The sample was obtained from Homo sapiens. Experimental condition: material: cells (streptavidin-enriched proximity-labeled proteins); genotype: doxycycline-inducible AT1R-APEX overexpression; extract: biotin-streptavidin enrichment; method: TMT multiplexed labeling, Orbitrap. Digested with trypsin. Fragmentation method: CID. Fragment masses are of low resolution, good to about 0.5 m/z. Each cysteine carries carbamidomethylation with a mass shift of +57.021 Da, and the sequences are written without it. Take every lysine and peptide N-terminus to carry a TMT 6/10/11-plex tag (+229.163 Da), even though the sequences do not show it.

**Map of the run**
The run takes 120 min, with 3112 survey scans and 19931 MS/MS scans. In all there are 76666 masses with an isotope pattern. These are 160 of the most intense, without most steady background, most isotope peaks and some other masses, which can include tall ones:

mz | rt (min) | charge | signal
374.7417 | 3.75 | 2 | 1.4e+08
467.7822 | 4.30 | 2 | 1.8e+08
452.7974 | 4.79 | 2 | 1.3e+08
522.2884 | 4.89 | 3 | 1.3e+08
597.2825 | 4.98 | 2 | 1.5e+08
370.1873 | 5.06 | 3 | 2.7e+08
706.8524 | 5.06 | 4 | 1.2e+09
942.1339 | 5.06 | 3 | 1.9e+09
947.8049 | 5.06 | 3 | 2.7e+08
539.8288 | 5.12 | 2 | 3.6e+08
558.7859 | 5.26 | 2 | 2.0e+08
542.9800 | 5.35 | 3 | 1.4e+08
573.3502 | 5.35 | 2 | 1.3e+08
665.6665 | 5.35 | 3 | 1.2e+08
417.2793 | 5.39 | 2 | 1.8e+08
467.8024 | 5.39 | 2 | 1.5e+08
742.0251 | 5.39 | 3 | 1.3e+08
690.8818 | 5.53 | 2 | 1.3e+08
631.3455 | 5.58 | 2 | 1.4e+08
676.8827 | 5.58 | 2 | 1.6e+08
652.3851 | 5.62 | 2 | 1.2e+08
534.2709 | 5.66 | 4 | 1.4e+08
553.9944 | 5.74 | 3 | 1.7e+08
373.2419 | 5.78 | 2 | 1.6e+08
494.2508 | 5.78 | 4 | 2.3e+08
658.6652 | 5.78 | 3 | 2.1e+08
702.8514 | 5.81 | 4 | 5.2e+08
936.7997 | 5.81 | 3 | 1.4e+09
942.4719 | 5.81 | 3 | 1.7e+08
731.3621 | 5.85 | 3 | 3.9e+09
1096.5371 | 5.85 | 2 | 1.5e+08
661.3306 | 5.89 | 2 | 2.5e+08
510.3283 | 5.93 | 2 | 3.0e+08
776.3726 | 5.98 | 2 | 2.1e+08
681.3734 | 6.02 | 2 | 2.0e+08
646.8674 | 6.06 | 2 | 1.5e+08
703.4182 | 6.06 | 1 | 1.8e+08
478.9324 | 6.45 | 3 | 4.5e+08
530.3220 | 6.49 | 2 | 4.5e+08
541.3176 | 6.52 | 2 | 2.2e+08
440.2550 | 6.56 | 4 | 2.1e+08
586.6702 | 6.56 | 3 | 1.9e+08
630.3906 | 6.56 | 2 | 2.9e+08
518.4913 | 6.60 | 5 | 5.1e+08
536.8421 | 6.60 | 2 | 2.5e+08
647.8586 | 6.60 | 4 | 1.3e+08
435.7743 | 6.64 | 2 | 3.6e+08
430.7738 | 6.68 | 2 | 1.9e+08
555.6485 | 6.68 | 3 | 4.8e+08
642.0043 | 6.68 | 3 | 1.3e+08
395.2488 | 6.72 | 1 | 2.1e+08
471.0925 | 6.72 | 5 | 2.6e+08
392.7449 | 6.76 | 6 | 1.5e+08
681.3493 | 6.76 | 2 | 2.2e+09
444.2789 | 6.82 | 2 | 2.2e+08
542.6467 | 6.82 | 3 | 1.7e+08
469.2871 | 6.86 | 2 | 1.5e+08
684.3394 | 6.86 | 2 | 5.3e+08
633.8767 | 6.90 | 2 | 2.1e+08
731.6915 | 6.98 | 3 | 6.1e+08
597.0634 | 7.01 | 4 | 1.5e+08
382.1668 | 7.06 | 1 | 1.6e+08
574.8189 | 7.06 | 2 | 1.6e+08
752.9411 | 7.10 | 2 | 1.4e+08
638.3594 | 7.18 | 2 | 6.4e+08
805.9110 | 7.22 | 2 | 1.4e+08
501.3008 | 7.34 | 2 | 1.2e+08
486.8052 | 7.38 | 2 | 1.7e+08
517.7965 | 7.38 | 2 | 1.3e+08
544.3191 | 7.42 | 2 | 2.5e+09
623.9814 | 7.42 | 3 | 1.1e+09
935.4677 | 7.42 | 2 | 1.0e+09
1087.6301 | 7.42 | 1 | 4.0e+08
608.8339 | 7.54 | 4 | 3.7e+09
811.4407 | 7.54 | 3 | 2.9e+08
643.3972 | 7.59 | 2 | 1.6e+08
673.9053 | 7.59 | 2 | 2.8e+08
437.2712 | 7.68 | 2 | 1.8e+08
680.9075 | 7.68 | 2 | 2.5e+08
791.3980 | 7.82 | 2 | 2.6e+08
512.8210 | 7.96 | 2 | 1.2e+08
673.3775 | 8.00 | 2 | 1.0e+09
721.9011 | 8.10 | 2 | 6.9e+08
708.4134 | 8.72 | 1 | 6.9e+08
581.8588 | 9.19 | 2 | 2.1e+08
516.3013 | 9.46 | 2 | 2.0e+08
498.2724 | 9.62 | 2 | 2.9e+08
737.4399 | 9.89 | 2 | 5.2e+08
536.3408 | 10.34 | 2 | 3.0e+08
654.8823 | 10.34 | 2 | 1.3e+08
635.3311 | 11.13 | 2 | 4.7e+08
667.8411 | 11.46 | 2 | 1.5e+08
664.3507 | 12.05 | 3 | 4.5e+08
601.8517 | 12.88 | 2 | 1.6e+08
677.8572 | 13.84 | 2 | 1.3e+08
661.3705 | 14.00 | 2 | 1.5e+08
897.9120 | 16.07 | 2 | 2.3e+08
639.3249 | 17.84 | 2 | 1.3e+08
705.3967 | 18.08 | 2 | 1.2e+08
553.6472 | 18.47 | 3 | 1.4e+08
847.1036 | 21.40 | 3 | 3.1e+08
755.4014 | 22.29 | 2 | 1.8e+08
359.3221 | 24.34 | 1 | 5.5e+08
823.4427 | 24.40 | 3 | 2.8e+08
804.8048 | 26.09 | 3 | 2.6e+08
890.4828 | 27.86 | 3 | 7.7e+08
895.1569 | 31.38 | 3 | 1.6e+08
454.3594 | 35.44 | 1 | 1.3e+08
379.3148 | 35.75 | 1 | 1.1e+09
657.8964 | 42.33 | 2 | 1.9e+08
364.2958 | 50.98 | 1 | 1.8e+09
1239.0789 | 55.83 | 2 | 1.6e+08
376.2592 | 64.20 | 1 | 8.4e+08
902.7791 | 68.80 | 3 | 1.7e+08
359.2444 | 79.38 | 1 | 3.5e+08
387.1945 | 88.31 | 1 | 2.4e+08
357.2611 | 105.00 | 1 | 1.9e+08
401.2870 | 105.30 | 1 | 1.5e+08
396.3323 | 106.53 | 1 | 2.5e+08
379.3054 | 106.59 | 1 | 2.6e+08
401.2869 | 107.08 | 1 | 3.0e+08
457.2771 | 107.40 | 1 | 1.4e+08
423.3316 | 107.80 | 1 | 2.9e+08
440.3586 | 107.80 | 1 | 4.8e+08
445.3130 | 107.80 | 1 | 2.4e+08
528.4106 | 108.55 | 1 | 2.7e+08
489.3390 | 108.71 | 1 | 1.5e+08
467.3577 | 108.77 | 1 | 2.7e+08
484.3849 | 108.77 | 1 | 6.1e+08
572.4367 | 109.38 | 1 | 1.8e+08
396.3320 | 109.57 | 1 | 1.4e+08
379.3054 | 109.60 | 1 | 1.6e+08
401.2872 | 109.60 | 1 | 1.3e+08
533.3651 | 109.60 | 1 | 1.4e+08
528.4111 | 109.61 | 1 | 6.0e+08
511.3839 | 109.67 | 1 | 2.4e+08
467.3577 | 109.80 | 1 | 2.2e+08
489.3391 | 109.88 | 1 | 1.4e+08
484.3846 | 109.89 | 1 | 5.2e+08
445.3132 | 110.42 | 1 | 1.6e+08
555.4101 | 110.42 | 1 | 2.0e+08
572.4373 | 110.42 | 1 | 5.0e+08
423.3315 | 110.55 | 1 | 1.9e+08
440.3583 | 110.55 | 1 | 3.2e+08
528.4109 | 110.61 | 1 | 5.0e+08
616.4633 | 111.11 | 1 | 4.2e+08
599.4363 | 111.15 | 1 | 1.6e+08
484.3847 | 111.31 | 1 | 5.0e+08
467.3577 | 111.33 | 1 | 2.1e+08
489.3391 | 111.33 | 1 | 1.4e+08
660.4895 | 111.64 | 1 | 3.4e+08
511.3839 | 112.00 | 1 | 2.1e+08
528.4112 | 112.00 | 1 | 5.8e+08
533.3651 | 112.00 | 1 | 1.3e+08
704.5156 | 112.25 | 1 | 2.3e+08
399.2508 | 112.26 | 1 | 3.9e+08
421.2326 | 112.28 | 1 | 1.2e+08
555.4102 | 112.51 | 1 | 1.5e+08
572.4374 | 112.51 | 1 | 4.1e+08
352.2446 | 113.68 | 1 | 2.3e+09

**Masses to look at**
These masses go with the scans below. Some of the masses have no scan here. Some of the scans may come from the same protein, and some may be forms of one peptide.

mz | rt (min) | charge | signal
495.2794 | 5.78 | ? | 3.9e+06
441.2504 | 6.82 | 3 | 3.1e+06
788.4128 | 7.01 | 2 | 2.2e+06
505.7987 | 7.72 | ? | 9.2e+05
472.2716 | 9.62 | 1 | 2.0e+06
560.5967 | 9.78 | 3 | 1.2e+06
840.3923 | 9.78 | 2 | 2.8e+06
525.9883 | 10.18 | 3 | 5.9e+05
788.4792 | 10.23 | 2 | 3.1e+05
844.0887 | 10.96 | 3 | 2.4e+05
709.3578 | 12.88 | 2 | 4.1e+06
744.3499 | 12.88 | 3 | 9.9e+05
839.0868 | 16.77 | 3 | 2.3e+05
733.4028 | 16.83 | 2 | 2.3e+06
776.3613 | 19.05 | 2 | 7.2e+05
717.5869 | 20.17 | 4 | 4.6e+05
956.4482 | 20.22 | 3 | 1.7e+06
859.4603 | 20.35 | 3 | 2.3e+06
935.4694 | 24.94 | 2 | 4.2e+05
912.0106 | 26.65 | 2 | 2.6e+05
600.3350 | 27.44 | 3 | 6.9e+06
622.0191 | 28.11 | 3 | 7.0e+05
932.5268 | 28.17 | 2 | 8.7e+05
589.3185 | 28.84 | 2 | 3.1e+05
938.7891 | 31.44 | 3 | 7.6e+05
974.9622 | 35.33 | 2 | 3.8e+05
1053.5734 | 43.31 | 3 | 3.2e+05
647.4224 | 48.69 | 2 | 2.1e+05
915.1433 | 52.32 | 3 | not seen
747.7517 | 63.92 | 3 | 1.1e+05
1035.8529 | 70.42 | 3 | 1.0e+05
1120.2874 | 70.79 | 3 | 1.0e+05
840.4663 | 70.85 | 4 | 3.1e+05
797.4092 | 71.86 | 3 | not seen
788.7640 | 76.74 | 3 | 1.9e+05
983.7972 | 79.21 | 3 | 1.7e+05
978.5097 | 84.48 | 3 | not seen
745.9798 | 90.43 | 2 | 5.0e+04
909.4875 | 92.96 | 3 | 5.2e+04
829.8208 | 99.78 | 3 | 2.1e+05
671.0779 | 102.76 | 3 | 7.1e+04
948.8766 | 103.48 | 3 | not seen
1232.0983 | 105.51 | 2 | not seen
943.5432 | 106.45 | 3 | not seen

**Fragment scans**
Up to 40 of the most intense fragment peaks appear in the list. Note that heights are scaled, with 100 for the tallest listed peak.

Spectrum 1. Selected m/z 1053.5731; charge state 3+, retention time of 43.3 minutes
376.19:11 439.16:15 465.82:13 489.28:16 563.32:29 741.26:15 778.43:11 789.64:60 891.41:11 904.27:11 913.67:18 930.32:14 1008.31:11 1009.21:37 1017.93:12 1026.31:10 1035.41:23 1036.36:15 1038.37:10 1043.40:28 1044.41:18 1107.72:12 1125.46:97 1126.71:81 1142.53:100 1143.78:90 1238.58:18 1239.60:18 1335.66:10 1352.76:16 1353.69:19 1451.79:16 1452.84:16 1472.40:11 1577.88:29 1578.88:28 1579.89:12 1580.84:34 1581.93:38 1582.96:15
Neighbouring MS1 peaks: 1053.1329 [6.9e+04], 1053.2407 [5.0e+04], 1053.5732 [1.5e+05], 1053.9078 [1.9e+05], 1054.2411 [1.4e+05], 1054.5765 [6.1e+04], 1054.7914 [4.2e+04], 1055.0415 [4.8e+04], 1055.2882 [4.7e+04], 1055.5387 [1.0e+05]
Top candidate: KYDFLIIEDDPYYFLQFNK
Confidence: 0.45
Not ruled out: HSTLHYDTGLPQDFTGDTLKPK (0.10)
Labelled peaks (top candidate):
y1	376.19
b5²⁺	563.32
b8²⁺	741.26
b9-H2O²⁺	789.64
y12²⁺ or b11²⁺	904.27
y14²⁺	1017.93
b5-H2O	1107.72
b5	1125.46
b6	1238.58
b17²⁺	1335.66
a8	1452.84
b9-H2O	1577.88
b9-H2O 13C	1578.88

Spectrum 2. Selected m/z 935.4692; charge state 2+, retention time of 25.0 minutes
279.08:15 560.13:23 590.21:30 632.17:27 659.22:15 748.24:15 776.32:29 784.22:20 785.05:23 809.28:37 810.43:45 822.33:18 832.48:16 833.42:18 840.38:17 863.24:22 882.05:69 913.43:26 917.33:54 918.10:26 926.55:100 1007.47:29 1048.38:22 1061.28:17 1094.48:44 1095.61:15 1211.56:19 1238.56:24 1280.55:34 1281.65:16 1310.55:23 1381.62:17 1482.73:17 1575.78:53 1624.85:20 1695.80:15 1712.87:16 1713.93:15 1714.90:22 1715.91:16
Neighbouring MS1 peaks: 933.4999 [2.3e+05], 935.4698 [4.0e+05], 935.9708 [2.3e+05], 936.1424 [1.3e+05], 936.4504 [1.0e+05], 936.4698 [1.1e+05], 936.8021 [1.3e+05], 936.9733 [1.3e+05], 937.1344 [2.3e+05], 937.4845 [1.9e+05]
Top candidate: unassigned

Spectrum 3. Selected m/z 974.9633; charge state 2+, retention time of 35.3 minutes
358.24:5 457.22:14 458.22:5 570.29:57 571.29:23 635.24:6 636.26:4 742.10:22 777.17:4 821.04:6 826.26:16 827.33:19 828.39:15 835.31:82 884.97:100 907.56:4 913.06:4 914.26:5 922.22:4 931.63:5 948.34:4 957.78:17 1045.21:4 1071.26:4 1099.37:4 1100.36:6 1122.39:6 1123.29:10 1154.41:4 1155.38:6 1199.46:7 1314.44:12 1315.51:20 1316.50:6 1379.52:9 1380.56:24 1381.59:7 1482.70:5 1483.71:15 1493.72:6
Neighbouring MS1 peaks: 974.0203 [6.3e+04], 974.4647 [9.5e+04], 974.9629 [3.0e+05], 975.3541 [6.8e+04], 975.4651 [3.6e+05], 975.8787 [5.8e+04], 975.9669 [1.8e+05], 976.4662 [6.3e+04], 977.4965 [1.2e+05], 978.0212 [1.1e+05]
Top candidate: QVLPCPDDCPAWVY
Confidence: 0.99
Labelled peaks:
b1	358.24
b2	457.22
b2 13C	458.22
b3	570.29
b3 13C	571.29
y5	635.24
b5	827.33
b6-NH3	907.56
y9	1122.39
b8	1154.41
b9	1314.44
y11	1379.52
b11	1482.70

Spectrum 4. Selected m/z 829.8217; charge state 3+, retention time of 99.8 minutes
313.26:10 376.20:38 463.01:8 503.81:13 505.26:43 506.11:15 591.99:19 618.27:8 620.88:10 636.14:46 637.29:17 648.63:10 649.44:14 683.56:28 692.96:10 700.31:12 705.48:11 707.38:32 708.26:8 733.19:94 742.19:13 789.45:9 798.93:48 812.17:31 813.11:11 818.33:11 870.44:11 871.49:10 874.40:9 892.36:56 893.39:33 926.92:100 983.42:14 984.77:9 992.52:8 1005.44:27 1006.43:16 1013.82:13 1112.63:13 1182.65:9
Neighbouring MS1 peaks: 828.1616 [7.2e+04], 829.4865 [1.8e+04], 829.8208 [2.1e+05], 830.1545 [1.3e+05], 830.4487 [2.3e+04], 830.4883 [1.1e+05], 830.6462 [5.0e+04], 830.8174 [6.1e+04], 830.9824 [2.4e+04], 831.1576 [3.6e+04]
Top candidate: MLLLGLLQAGGSVLGQAMEK
Confidence: 0.99
Labelled peaks:
y1	376.20
y2	505.26
y2 13C	506.11
b9²⁺	591.99
y3-H2O	618.27
b10²⁺	620.88
y3	636.14
y3 13C	637.29
b4	700.31
y4	707.38
y4 13C	708.26
b13-H2O²⁺	733.19
b13²⁺	742.19
b14-H2O²⁺	789.45
b14²⁺	798.93
y5-NH3	818.33
b6	870.44
y6-H2O	874.40
y6	892.36
y6 13C	893.39
b17²⁺	926.92
b18²⁺	992.52
y7	1005.44
y7 13C	1006.43
b9	1182.65

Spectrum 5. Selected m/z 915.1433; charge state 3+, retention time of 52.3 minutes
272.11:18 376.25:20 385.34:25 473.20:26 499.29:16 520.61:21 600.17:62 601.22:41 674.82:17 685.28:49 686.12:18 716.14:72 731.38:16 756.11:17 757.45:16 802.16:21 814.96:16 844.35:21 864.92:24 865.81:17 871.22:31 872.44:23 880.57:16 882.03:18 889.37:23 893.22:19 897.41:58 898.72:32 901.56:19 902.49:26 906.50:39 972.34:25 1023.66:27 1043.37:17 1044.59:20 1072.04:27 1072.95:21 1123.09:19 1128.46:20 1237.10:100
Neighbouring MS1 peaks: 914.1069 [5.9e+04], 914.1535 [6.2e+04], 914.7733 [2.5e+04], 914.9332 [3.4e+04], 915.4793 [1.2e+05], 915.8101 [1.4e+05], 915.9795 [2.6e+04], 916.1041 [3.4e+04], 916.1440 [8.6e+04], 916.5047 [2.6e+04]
Top candidate: CLEVLQASDNAIESLDGVTNLPR
Confidence: 0.99
Labelled peaks:
y2	272.11
y3	385.34
y4	499.29
y5	600.17
b11²⁺	716.14
b4	731.38
y7	756.11
b5	844.35
y8	871.22
b14²⁺	880.57
b6	972.34
b7	1043.37
b19²⁺	1123.09
b21²⁺	1237.10

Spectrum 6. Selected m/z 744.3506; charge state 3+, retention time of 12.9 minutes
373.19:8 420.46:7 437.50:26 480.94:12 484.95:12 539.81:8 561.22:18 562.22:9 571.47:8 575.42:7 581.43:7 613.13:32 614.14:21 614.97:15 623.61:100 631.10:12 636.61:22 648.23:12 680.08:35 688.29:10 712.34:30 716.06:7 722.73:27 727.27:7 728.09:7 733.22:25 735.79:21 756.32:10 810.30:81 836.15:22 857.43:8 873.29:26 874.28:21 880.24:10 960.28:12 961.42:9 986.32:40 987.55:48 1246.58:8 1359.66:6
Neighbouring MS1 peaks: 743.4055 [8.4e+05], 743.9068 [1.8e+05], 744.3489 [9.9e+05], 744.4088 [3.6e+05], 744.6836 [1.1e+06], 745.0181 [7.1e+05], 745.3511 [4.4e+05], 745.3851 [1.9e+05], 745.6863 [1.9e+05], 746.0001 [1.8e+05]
Top candidate: YSYLTEPGMSPQSPCER
Confidence: 0.90
Labelled peaks:
y7²⁺	437.50
y8²⁺	480.94
y4	561.22
y11²⁺	623.61
y5-NH3	631.10
b9²⁺	636.61
y5	648.23
b10²⁺	680.08
y12²⁺	688.29
b4	756.32
b13²⁺	836.15
b5	857.43
y7	873.29
y8	960.28
y8 13C	961.42
b6	986.32

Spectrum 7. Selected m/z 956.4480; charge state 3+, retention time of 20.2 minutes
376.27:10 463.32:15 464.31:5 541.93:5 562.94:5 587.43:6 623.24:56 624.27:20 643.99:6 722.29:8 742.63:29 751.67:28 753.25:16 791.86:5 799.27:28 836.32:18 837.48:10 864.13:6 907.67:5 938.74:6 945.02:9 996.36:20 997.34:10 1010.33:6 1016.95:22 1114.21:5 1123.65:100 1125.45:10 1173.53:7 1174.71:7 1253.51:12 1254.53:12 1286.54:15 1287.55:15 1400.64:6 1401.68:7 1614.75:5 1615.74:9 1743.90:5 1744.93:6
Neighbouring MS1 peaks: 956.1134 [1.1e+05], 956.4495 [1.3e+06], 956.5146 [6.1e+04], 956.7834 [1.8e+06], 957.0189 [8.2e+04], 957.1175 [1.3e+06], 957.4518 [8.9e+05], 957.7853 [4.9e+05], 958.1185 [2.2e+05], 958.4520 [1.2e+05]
Top candidate: AYCEPCYINTLEQCNVCSK
Confidence: 0.99
Labelled peaks:
y1	376.27
y2	463.32
y7²⁺	562.94
y3	623.24
y4	722.29
b10²⁺	751.67
b4	753.25
y11²⁺	791.86
b11-H2O²⁺ or b11-NH3²⁺	799.27
y5	836.32
y5 13C	837.48
y6	996.36
y6 13C	997.34
b6	1010.33
b7	1173.53
y8	1253.51
y8 13C	1254.53
b8	1286.54
b8 13C	1287.55
b9	1400.64
b11	1614.75
b12	1743.90
b12 13C	1744.93

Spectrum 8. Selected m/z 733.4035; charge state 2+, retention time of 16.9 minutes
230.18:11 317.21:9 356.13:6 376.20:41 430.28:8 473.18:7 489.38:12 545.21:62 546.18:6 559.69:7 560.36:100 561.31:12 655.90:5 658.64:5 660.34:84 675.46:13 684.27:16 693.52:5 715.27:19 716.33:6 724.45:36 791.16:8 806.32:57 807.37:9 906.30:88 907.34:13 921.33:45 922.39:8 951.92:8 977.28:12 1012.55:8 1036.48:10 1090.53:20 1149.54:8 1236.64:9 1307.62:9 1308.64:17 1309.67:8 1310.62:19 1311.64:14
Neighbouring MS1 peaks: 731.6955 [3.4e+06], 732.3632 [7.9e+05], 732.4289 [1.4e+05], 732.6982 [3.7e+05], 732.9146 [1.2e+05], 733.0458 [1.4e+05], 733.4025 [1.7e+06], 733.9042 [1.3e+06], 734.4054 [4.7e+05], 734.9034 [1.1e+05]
Top candidate: SLDDMDALK
Confidence: 0.99
Labelled peaks:
b1	317.21
y1	376.20
b2	430.28
y2	489.38
b3	545.21
b3 13C	546.18
y3	560.36
y3 13C	561.31
b4	660.34
y4	675.46
precursor-H2O²⁺	724.45
b5	791.16
y5	806.32
y5 13C	807.37
b6	906.30
b6 13C	907.34
y6	921.33
y6 13C	922.39
b7	977.28
y7	1036.48
b8	1090.53
y8	1149.54

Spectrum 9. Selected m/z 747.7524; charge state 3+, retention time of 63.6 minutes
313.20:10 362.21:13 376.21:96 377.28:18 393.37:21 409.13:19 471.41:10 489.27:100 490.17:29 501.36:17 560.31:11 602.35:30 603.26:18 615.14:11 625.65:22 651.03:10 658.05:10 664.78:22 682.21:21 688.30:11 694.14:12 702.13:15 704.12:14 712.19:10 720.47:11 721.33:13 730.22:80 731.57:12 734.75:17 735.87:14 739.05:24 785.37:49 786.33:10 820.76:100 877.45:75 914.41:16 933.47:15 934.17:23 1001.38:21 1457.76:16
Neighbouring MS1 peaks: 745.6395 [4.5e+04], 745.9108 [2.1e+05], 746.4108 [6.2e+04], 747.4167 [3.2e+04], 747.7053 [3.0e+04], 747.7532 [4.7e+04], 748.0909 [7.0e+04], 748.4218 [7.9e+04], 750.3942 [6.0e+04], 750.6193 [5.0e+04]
Top candidate: VSDFLAEEEINYILK
Confidence: 0.90
Labelled peaks:
y1	376.21
y1 13C	377.28
y2-H2O	471.41
y2	489.27
y2 13C	490.17
y3	602.35
y8²⁺ or b9²⁺	625.65
b11-H2O²⁺	730.22
b11²⁺	739.05
b12²⁺	820.76
b14²⁺	933.47

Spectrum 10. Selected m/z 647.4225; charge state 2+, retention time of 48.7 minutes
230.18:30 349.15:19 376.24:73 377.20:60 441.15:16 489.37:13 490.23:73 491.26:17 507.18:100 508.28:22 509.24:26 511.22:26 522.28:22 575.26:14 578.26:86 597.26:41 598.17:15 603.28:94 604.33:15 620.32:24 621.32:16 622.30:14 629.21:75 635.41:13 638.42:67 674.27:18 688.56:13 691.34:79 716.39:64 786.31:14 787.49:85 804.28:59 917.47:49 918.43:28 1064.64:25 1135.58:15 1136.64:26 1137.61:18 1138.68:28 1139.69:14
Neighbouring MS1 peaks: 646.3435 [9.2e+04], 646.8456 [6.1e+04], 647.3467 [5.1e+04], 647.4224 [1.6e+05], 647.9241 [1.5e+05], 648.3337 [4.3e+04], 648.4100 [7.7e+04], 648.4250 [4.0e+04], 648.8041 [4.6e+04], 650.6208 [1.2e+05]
Top candidate: FLLLAMK
Confidence: 0.99
Labelled peaks:
a1	349.15
y1	376.24
b2	490.23
b2 13C	491.26
y2	507.18
y2 13C	508.28
a3	575.26
y3	578.26
b3	603.28
b3 13C	604.33
precursor-H2O²⁺	638.42
y4-NH3	674.27
y4	691.34
b4	716.39
b5	787.49
y5	804.28
y6	917.47

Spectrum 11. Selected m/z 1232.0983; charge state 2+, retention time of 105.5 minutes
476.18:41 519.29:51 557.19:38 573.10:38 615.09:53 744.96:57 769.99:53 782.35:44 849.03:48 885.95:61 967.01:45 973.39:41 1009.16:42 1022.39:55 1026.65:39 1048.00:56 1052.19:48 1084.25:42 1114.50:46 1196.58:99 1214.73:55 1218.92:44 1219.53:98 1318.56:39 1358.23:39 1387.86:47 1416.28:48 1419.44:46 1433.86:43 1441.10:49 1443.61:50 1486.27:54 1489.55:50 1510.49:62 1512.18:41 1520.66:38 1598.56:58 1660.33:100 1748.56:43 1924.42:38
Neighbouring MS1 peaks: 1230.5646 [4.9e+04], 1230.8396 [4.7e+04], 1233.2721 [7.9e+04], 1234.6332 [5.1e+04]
Top candidate: no confident match

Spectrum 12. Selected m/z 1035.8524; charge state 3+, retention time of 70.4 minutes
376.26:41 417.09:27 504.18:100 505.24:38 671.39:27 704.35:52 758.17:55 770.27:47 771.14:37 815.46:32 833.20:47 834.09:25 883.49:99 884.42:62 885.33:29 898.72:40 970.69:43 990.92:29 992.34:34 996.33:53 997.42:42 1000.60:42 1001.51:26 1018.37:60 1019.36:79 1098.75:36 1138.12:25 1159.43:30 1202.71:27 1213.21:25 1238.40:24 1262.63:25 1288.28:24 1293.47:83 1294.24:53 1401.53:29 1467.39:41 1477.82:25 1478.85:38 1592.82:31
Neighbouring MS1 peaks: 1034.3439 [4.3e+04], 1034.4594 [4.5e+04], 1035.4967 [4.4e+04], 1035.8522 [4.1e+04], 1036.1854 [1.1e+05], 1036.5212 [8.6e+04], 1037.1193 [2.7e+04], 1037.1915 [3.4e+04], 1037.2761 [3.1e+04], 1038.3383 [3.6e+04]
Top candidate: ILSQVLFTETDDPEEYYESLSELR
Confidence: 0.99
Labelled peaks:
y3	417.09
y4	504.18
y4 13C	505.24
b4	671.39
y6	704.35
y12²⁺	758.17
b5	770.27
y13²⁺	815.46
y7	833.20
y7 13C	834.09
b6	883.49
b6 13C	884.42
y8	996.33
y8 13C	997.42
y9	1159.43
y10	1288.28

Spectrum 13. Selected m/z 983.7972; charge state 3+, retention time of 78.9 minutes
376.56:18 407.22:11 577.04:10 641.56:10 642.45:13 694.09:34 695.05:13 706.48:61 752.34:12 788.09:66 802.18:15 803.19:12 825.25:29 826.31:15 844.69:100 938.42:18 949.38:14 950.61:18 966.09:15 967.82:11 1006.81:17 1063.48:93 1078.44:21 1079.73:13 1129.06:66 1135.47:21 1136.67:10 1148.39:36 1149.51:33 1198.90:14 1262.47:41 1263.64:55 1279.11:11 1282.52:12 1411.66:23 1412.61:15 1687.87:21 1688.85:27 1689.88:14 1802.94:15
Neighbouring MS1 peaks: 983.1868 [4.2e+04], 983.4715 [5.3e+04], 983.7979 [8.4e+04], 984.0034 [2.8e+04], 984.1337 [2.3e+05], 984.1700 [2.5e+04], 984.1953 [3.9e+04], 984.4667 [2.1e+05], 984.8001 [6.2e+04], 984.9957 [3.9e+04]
Top candidate: IDQSEFEGFEYINPLLMSAEECV
Confidence: 0.99
Labelled peaks:
y3	407.22
y6	694.09
y6 13C	695.05
b10²⁺	706.48
b11²⁺	788.09
b5	802.18
y7	825.25
y7 13C	826.31
b12²⁺	844.69
y8	938.42
b6	949.38
b15²⁺	1006.81
b16²⁺	1063.48
b7	1078.44
b8	1135.47
y10	1148.39
y10 13C	1149.51
b19-H2O²⁺ or b19-NH3²⁺	1198.90
y11	1262.47
b9	1282.52
b10	1411.66
b10 13C	1412.61
b12	1687.87
b12 13C	1688.85

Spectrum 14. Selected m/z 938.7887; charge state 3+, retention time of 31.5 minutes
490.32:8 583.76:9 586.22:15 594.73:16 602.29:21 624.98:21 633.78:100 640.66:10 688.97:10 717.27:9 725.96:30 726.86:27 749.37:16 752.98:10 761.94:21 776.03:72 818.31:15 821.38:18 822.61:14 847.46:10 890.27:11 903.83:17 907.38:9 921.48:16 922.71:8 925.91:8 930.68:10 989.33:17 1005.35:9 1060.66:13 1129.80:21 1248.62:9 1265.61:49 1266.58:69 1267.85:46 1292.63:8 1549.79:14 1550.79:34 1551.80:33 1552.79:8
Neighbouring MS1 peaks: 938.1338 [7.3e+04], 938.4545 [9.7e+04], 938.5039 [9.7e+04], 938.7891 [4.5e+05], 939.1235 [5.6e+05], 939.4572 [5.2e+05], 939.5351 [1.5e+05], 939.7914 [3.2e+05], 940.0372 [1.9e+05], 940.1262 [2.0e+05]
Top candidate: CVICNECLDGVPFTVDSENK
Confidence: 0.90
Labelled peaks:
y2	490.32
b3	602.29
y9²⁺	633.78
b10²⁺	725.96
y5	821.38
b6	1005.35
y9-NH3	1248.62
y9	1265.61
b11	1549.79

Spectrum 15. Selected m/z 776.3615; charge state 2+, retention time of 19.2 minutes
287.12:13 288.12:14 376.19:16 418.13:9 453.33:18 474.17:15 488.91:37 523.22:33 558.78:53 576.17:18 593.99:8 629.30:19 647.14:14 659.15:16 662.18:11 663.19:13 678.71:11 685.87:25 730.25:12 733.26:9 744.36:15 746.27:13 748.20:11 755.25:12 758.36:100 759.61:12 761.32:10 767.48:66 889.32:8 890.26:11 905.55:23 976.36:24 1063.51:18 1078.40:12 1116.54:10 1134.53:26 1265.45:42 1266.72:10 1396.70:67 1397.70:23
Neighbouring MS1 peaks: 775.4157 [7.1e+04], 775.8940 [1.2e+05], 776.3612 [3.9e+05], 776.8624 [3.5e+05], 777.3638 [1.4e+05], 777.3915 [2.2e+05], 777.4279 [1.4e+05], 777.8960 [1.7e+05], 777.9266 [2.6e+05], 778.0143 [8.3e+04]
Top candidate: EDANVFASAMMH
Confidence: 0.99
Labelled peaks:
y2	287.12
y3	418.13
b2	474.17
y4	488.91
y5	576.17
y6-H2O	629.30
y6	647.14
b4	659.15
a5	730.25
b5	758.36
precursor-H2O²⁺	767.48
b6	905.55
b7	976.36
b8	1063.51
y10	1078.40
b9-H2O	1116.54
b9	1134.53
b10	1265.45
b11	1396.70
b11 13C	1397.70

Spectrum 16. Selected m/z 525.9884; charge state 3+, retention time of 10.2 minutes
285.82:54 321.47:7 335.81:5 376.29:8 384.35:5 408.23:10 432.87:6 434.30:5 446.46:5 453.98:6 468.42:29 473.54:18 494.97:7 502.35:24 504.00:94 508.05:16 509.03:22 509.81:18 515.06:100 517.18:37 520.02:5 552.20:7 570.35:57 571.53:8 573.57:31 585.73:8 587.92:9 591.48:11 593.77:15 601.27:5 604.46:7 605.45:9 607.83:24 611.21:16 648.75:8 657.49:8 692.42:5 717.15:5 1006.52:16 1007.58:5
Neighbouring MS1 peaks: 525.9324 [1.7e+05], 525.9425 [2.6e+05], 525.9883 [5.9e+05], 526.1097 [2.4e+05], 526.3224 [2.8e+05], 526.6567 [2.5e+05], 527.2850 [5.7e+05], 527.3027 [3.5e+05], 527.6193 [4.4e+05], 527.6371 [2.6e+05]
Top candidate: ETLPPPAAPPK
Confidence: 0.99
Labelled peaks:
y3²⁺	285.82
y4²⁺	321.47
y1	376.29
b5²⁺	384.35
b6²⁺	432.87
y7²⁺	453.98
b7²⁺	468.42
y2	473.54
b8-H2O²⁺	494.97
y8²⁺	502.35
b8²⁺	504.00
precursor-H2O³⁺	520.02
y3	570.35
y3 13C	571.53
b3	573.57
b8	1006.52
b8 13C	1007.58

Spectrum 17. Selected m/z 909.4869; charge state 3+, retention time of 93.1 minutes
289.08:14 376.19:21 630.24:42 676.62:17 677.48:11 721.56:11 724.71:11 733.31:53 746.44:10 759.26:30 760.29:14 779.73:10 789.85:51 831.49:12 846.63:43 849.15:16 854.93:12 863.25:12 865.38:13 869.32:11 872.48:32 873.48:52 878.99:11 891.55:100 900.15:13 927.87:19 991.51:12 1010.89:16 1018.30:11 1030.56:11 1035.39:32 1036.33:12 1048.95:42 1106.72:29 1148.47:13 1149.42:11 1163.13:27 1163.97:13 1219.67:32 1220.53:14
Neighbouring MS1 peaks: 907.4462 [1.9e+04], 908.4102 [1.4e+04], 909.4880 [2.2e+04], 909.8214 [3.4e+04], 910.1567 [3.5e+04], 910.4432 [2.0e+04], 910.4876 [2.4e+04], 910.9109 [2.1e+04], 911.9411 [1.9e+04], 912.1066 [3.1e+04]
Top candidate: EHDLQEEELLLLYIEDLLNR
Confidence: 0.99
Labelled peaks:
y2	289.08
y5	630.24
b9²⁺	676.62
b10-NH3²⁺ or b10-H2O²⁺	724.71
b10²⁺	733.31
y6	759.26
y6 13C	760.29
b11²⁺	789.85
b12²⁺	846.63
y7	872.48
y14²⁺	873.48
b13²⁺	927.87
y8	1035.39
y8 13C	1036.33
b15²⁺	1048.95
b16²⁺	1106.72
y9	1148.47
y9 13C	1149.42
b17²⁺	1163.13
b18²⁺	1219.67

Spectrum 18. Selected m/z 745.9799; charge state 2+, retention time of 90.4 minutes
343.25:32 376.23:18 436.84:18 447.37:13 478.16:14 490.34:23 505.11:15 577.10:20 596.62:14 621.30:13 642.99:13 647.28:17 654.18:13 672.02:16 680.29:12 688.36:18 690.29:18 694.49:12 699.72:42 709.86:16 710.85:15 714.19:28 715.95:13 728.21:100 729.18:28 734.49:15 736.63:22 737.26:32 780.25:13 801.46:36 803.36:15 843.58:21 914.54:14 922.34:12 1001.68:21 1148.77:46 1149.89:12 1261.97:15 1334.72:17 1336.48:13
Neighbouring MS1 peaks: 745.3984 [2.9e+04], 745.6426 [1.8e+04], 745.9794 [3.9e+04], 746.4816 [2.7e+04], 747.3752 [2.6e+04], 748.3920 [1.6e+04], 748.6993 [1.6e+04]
Top candidate: LFSILSTVLLR
Confidence: 0.99
Labelled peaks:
b1	343.25
b2	490.34
b3	577.10
y6	688.36
b4	690.29
precursor-H2O²⁺	737.26
y7	801.46
b5	803.36
y8	914.54
y9	1001.68
y10	1148.77
y10 13C	1149.89

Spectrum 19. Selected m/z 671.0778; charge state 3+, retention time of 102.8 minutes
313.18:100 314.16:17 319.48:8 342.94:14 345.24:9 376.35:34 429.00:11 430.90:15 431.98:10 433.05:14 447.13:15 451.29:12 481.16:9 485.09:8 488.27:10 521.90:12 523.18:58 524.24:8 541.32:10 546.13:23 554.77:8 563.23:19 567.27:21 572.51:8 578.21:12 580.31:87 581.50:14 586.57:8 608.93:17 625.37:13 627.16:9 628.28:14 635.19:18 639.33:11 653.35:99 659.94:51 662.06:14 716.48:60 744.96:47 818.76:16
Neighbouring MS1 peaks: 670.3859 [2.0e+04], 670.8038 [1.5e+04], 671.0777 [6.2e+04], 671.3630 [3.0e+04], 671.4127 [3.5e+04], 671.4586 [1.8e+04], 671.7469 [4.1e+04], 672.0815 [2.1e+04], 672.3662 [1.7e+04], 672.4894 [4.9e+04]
Top candidate: WGFIPLVIYLGFK
Confidence: 0.90
Labelled peaks:
y1	376.35
b7²⁺	521.90
y2	523.18
y2 13C	524.24
y3	580.31
y3 13C	581.50
b9²⁺	659.94
b10²⁺	716.48
b11²⁺	744.96
b12²⁺	818.76

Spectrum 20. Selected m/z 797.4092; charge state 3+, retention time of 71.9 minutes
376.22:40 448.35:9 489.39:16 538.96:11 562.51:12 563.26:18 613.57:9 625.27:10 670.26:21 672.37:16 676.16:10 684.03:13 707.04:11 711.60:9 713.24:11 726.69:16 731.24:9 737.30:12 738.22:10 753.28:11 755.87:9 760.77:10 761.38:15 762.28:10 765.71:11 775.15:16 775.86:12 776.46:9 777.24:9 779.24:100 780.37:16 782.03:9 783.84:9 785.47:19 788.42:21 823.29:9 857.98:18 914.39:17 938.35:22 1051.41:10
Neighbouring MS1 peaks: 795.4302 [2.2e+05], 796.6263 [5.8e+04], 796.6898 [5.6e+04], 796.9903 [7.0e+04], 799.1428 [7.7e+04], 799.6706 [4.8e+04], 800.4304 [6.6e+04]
Top candidate: NYFENTDILIYVIDSADR
Confidence: 0.90
Labelled peaks:
y4	448.35
y5	563.26
b9²⁺	670.26
y6	676.16
b12²⁺	857.98
b13²⁺	914.39
y8	938.35
y9	1051.41

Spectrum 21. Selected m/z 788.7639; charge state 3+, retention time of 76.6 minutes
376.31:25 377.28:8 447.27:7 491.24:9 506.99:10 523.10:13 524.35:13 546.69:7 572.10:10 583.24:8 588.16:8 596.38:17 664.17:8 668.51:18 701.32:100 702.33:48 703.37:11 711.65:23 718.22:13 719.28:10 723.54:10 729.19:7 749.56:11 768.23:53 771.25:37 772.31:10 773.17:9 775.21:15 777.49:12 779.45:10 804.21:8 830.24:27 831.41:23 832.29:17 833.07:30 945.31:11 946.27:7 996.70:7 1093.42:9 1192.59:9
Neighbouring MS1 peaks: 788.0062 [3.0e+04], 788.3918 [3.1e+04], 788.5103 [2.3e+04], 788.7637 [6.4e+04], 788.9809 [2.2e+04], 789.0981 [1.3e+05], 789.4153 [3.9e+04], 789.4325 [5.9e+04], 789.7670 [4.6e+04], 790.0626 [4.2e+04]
Top candidate: YPDILNFVDDLEPLDK
Confidence: 0.90
Labelled peaks:
y1	376.31
y1 13C	377.28
y2	491.24
b7²⁺	546.69
b8²⁺	596.38
y4	701.32
y4 13C	702.33
b10²⁺	711.65
b4	718.22
b11²⁺	768.23
y5	830.24
b6	945.31
b6 13C	946.27

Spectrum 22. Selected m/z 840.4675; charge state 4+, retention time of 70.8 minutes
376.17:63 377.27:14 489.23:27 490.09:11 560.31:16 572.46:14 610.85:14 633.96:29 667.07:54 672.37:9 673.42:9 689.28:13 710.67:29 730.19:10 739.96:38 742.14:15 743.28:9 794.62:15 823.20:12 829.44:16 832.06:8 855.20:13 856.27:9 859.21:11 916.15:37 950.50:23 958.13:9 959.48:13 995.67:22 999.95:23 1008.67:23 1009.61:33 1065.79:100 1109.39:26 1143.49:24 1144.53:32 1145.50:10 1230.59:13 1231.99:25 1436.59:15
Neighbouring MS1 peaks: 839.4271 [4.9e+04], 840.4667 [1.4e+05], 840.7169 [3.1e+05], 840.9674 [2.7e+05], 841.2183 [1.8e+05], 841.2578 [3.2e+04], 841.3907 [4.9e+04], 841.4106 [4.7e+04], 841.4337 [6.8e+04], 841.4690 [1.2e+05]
Top candidate: ISLHPIEDNPIEEISVLSPEDLEAIK
Confidence: 0.90
Labelled peaks:
y1	376.17
y1 13C	377.27
y2	489.23
y2 13C	490.09
y3	560.31
y8²⁺	572.46
y10²⁺ or y4-NH3	672.37
y4	689.28
b11²⁺	730.19
b12²⁺	794.62
b13²⁺	859.21
b15²⁺	959.48
b16²⁺	1008.67
y8	1143.49
y9	1230.59

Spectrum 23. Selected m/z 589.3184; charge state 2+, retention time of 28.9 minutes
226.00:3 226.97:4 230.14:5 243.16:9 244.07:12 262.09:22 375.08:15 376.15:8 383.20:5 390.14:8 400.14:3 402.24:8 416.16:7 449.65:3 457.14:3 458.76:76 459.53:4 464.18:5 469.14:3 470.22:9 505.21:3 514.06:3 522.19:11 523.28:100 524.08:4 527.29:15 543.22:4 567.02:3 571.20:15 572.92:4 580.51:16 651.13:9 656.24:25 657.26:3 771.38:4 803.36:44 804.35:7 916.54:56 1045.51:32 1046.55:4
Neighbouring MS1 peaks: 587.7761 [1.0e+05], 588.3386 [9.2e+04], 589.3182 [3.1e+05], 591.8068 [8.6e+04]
Top candidate: SPIEFLEN
Confidence: 0.99
Labelled peaks:
y2-H2O	244.07
y2	262.09
y3	375.08
y4-NH3	505.21
y4	522.19
b3	527.29
precursor-H2O²⁺	580.51
y5	651.13
b4	656.24
b4 13C	657.26
b5	803.36
b5 13C	804.35
b6	916.54
b7	1045.51
b7 13C	1046.55

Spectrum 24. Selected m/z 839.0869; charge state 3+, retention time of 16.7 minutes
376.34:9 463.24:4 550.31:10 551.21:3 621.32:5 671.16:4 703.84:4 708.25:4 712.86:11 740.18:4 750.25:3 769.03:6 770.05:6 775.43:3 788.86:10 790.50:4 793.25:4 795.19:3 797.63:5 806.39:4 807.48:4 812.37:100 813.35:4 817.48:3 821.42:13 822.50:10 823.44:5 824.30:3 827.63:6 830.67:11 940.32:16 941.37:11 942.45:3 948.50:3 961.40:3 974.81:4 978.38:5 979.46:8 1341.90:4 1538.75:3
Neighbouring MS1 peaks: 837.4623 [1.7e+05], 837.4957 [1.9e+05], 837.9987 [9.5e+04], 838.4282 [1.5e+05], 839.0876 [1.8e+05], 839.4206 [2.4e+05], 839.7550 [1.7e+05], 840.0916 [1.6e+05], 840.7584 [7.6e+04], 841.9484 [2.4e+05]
Top candidate: MEDTSFPSGGNAIGVN[Deamidated]SASSK
Confidence: 0.50
Not ruled out: MEDTSFPSGGN[Deamidated]AIGVNSASSK (0.40)
Labelled peaks (top candidate):
y1	376.34
y2	463.24
y3	550.31
y3 13C	551.21
y4	621.32
y5	708.25
b13²⁺	769.03
y15²⁺ or b14-H2O²⁺	788.86
b5	793.25
y6-NH3	806.39
b6	940.32
b6 13C	941.37
y8-H2O	961.40
y8	979.46

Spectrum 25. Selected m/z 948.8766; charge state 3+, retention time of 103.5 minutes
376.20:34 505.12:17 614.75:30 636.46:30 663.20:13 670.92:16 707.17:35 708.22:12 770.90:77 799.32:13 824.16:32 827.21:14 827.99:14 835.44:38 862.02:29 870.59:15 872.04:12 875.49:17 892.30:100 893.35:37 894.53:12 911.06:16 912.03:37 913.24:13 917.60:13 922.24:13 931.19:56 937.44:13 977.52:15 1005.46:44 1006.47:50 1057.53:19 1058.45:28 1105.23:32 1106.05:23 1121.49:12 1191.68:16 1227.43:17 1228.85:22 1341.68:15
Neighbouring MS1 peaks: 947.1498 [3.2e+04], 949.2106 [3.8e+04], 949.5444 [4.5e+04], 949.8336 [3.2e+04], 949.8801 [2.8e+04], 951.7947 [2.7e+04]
Relative to scan 4, this peptide measures about 357.16 Da heavier. Recurring here: that scan's y1, y2, y3, y4, y6 and y7. Shifted by that mass, divided by the ion's charge: scan 4's b4 to 1057.53 (b9 here), b9²⁺ to 770.90 (b14²⁺ here), b10²⁺ to 799.32 (b15²⁺ here), b14²⁺ to 977.52 (b19²⁺ here), b17²⁺ to 1105.23 (b22²⁺ here).
Top candidate: AAAAGM[Oxidation]LLLGLLQAGGSVLGQAMEK
Confidence: 0.90
Labelled peaks:
y1	376.20
y2	505.12
y3	636.46
b12²⁺	670.92
y4	707.17
y4 13C	708.22
b14²⁺	770.90
b15²⁺	799.32
b16²⁺	827.21
y5	835.44
b17-H2O²⁺	862.02
y6-NH3	875.49
y6	892.30
y6 13C	893.35
b19²⁺	977.52
y7	1005.46
b9	1057.53
b22²⁺	1105.23
y9	1191.68

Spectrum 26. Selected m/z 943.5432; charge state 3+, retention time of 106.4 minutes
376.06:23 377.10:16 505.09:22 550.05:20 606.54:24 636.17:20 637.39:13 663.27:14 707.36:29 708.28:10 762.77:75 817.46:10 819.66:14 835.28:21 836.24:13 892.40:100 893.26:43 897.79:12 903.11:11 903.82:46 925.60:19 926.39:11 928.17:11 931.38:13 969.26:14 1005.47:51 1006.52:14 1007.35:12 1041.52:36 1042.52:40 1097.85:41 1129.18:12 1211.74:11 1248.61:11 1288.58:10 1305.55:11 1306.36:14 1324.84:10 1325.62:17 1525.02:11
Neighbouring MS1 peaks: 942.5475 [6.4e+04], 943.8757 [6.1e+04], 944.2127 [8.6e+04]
Against scan 25, the neutral mass is about 16.00 Da lighter. The peaks in common include scan 25's y1, y2, y3, y4, y5, y6 and y7. Moved by the same mass, divided by the ion's charge: that scan's b9 to 1041.52, b12²⁺ to 663.27, b14²⁺ to 762.77, b16²⁺ to 819.66, b19²⁺ to 969.26.
Top candidate: AAAAGMLLLGLLQAGGSVLGQAMEK
Confidence: 0.99
Labelled peaks:
y1	376.06
y2	505.09
y3	636.17
b12²⁺	663.27
y4	707.36
y4 13C	708.28
b14²⁺	762.77
y5-H2O	817.46
b16²⁺	819.66
y5	835.28
y5 13C	836.24
y6	892.40
y6 13C	893.26
b18-H2O²⁺	903.82
b8	928.17
b19²⁺	969.26
y7	1005.47
y7 13C	1006.52
b9	1041.52
b11	1211.74
y10	1248.61
y11-NH3	1288.58
y11	1305.55
b12	1324.84

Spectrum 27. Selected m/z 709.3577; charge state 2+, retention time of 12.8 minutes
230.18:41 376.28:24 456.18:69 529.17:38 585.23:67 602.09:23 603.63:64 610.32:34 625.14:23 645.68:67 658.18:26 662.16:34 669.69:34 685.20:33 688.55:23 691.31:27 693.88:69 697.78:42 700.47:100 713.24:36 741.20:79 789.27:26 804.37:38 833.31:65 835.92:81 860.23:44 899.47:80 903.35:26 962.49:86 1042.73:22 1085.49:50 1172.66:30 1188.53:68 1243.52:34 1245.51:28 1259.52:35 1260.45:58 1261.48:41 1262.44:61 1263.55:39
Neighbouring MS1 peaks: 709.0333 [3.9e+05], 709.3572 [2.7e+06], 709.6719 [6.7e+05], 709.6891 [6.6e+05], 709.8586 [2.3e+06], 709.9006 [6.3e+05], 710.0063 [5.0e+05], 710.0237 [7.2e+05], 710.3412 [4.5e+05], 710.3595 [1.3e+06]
Top candidate: PEEQWWSAR
Confidence: 0.99
Labelled peaks:
b2	456.18
b3	585.23
precursor-H2O²⁺	700.47
b4	713.24
y6	833.31
b5	899.47
y7	962.49
b6	1085.49
b8	1243.52

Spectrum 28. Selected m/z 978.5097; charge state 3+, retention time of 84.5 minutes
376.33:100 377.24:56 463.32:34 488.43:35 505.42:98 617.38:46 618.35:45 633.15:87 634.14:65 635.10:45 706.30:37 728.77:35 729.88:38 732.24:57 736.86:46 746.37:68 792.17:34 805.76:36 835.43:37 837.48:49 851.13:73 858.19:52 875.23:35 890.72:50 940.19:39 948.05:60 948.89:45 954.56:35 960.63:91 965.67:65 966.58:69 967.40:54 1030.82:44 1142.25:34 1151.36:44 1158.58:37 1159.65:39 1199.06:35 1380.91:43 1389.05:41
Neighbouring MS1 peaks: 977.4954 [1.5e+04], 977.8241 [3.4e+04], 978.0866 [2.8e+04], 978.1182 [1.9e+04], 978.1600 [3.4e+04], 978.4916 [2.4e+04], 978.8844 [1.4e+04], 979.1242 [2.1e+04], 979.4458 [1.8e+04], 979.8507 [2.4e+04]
Top candidate: VGQTAFDVADEDILGYLEELQK + a sodium ion in place of a proton (+21.982 Da) (site open)
Confidence: 0.40
Labelled peaks:
y1	376.33
y3	617.38
y4	746.37
y12²⁺	851.13

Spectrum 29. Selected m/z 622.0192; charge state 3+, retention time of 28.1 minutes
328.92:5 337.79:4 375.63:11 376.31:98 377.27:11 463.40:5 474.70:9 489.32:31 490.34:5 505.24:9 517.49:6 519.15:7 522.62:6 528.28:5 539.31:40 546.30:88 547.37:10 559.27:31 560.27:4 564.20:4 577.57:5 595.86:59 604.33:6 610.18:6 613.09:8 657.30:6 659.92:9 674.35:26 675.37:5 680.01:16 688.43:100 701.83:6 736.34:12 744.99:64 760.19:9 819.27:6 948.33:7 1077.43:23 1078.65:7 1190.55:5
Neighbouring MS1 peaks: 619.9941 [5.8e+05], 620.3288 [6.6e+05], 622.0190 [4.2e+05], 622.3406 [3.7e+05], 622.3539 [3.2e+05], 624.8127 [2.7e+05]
Top candidate: DTLPYEELQGLK
Confidence: 0.99
Labelled peaks:
y4²⁺	337.79
y1	376.31
y1 13C	377.27
b6²⁺	474.70
y2	489.32
y2 13C	490.34
y3-H2O	528.28
b7²⁺	539.31
y3	546.30
y3 13C	547.37
b3	559.27
b3 13C	560.27
b8²⁺	595.86
y4-NH3	657.30
b9²⁺	659.92
y4	674.35
y4 13C	675.37
b10²⁺	688.43
b11-H2O²⁺ or b11-NH3²⁺	736.34
b11²⁺	744.99
y11²⁺	760.19
b5	819.27
b6	948.33
b7	1077.43
b8	1190.55

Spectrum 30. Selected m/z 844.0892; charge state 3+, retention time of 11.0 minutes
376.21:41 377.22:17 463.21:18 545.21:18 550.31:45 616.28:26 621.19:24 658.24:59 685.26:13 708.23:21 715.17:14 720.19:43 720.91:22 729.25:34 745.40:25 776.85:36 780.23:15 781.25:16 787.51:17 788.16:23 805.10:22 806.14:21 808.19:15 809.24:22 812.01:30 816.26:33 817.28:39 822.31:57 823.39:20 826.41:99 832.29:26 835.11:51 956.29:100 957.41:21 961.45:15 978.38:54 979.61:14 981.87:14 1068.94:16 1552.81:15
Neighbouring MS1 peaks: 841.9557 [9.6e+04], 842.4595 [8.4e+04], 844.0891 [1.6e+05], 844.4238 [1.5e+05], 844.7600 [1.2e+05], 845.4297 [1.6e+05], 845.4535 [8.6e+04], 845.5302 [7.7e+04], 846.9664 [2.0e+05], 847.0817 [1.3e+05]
Top candidate: M[Oxidation]EDTSFPSGGNAIGVNSASSK
Confidence: 0.99
Labelled peaks:
y1	376.21
y2	463.21
y3	550.31
b3 or y4	621.19
y12-H2O²⁺	658.24
b11²⁺	685.26
y5	708.23
b12²⁺	720.19
b13²⁺	776.85
a5	781.25
y15²⁺	788.16
b14²⁺	805.10
b5	809.24
y6	822.31
y6 13C	823.39
b6	956.29
b6 13C	957.41
y8-NH3	961.45
y8	978.38
b18-H2O²⁺	981.87

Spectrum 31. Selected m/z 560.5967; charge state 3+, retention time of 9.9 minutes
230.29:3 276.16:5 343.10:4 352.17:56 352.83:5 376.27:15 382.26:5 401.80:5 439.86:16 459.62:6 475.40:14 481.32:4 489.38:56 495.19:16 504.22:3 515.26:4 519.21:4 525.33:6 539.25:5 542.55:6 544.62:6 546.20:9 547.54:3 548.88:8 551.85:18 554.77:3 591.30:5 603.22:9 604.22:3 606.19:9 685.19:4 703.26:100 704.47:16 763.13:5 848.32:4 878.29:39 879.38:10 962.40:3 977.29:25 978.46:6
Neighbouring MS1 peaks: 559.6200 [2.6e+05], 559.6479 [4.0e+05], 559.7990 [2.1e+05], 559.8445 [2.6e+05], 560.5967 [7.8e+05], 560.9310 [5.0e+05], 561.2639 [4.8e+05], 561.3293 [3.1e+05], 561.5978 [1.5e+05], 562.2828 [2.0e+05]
Top candidate: MELCDVPSCSPR
Confidence: 0.99
Labelled peaks:
y6-H2O²⁺	343.10
y6²⁺	352.17
y7²⁺	401.80
b5²⁺	439.86
y8²⁺	459.62
b6²⁺	489.38
y4	519.21
y9²⁺	539.25
b3	603.22
b3 13C	604.22
y5	606.19
y6-H2O	685.19
y6	703.26
b4	763.13
b5	878.29
b5 13C	879.38
b6	977.29
b6 13C	978.46

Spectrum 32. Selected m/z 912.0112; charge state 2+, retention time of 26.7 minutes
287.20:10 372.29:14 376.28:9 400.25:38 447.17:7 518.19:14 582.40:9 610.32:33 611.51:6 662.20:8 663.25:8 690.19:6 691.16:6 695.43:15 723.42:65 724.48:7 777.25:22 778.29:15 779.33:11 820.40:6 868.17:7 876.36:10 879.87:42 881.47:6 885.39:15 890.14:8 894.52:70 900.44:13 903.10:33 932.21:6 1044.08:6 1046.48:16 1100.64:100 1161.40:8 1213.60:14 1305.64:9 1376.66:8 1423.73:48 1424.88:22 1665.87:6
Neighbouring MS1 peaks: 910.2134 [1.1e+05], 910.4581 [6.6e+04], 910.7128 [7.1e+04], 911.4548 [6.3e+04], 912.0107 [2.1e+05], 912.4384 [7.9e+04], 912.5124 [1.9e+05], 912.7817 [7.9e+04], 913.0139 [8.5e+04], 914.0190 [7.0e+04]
Top candidate: GLPILPPEGSDETIR
Confidence: 0.99
Labelled peaks:
b1	287.20
a2	372.29
b2	400.25
y4	518.19
a4	582.40
b4	610.32
b4 13C	611.51
a5	695.43
b5	723.42
b5 13C	724.48
y7	777.25
b6	820.40
precursor-H2O²⁺	903.10
b8	1046.48
y10	1100.64
y11	1213.60
b11	1305.64
y13	1423.73
y13 13C	1424.88

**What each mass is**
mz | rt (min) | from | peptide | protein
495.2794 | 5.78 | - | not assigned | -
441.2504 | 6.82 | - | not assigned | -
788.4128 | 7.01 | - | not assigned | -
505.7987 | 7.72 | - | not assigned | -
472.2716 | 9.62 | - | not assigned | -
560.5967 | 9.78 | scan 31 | MELCDVPSCSPR | ROR2
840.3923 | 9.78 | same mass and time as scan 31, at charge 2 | MELCDVPSCSPR | ROR2
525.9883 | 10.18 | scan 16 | ETLPPPAAPPK | RAPH1
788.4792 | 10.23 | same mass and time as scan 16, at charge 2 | ETLPPPAAPPK | RAPH1
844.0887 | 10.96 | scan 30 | M[Oxidation]EDTSFPSGGNAIGVNSASSK | ENAH
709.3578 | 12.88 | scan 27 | PEEQWWSAR | CRKL
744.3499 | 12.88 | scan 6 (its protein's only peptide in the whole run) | YSYLTEPGMSPQSPCER | ANK3 (or a close relative) (rests on one peptide)
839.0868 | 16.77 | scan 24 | MEDTSFPSGGNAIGVN[Deamidated]SASSK (site uncertain) | ENAH
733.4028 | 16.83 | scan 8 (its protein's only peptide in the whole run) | SLDDMDALK | ARL15 (rests on one peptide)
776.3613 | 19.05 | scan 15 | EDANVFASAMMH | ENAH
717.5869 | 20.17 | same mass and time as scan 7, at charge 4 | AYCEPCYINTLEQCNVCSK | LPP
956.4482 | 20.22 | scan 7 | AYCEPCYINTLEQCNVCSK | LPP
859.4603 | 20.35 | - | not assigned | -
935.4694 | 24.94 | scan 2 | not assigned | -
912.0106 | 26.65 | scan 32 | GLPILPPEGSDETIR | LIMD1
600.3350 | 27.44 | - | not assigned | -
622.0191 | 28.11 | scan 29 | DTLPYEELQGLK | NEK9
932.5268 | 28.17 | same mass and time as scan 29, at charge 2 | DTLPYEELQGLK | NEK9
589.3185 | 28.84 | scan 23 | SPIEFLEN | CYP51A1
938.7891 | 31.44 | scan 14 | CVICNECLDGVPFTVDSENK | LIMD1
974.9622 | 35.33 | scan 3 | QVLPCPDDCPAWVY | ROR2
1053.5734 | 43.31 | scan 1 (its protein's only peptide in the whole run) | KYDFLIIEDDPYYFLQFNK (only a guess) | AADAT, if the peptide is right (rests on one peptide)
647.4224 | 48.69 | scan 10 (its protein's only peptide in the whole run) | FLLLAMK | THADA (rests on one peptide)
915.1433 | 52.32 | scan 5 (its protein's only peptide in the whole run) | CLEVLQASDNAIESLDGVTNLPR | RABGGTA (rests on one peptide)
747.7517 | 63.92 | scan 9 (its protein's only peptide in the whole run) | VSDFLAEEEINYILK | FAM83B (rests on one peptide)
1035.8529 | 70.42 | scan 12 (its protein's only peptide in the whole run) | ILSQVLFTETDDPEEYYESLSELR | JMY (rests on one peptide)
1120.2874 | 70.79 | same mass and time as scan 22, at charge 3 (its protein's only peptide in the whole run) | ISLHPIEDNPIEEISVLSPEDLEAIK | SMC4 (rests on one peptide)
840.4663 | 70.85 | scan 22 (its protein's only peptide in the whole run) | ISLHPIEDNPIEEISVLSPEDLEAIK | SMC4 (rests on one peptide)
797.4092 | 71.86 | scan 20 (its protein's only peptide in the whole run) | NYFENTDILIYVIDSADR | ARL3 (rests on one peptide)
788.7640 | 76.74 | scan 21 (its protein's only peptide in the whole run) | YPDILNFVDDLEPLDK | DIAPH3 (rests on one peptide)
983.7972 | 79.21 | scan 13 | IDQSEFEGFEYINPLLMSAEECV | PRKCI
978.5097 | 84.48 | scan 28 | VGQTAFDVADEDILGYLEELQK + a sodium ion in place of a proton (+21.982 Da) (site open) (only a guess) | PPP1R12A, if the peptide is right
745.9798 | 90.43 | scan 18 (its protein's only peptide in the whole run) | LFSILSTVLLR | DNAAF5 (rests on one peptide)
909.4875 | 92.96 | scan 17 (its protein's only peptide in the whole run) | EHDLQEEELLLLYIEDLLNR | KNTC1 (rests on one peptide)
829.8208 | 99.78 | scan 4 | MLLLGLLQAGGSVLGQAMEK | CYP51A1
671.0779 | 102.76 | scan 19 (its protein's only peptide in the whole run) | WGFIPLVIYLGFK | TOMM7 (rests on one peptide)
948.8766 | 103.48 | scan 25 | AAAAGM[Oxidation]LLLGLLQAGGSVLGQAMEK | CYP51A1
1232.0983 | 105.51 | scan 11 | not assigned | -
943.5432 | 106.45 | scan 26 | AAAAGMLLLGLLQAGGSVLGQAMEK | CYP51A1

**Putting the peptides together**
- Scans 3 and 31: 2 peptides of Tyrosine-protein kinase transmembrane receptor ROR2 (ROR2, Q01974). These scans cover residues 386-397 and 709-722 of its 943 residues.
- Scans 4, 23, 25 and 26: 3 peptides of Lanosterol 14-alpha demethylase (CYP51A1, Q16850). These scans cover residues 2-26 and 86-93 of its 509 residues.
- Scans 14 and 32: 2 peptides of LIM domain-containing protein 1 (LIMD1, Q9UGP4). These scans cover residues 563-582 and 601-615 of its 676 residues.
- Scans 15, 24 and 30: 2 peptides of Protein enabled homolog (ENAH, Q8N8S7). These scans cover residues 95-106 and 407-427 of its 591 residues.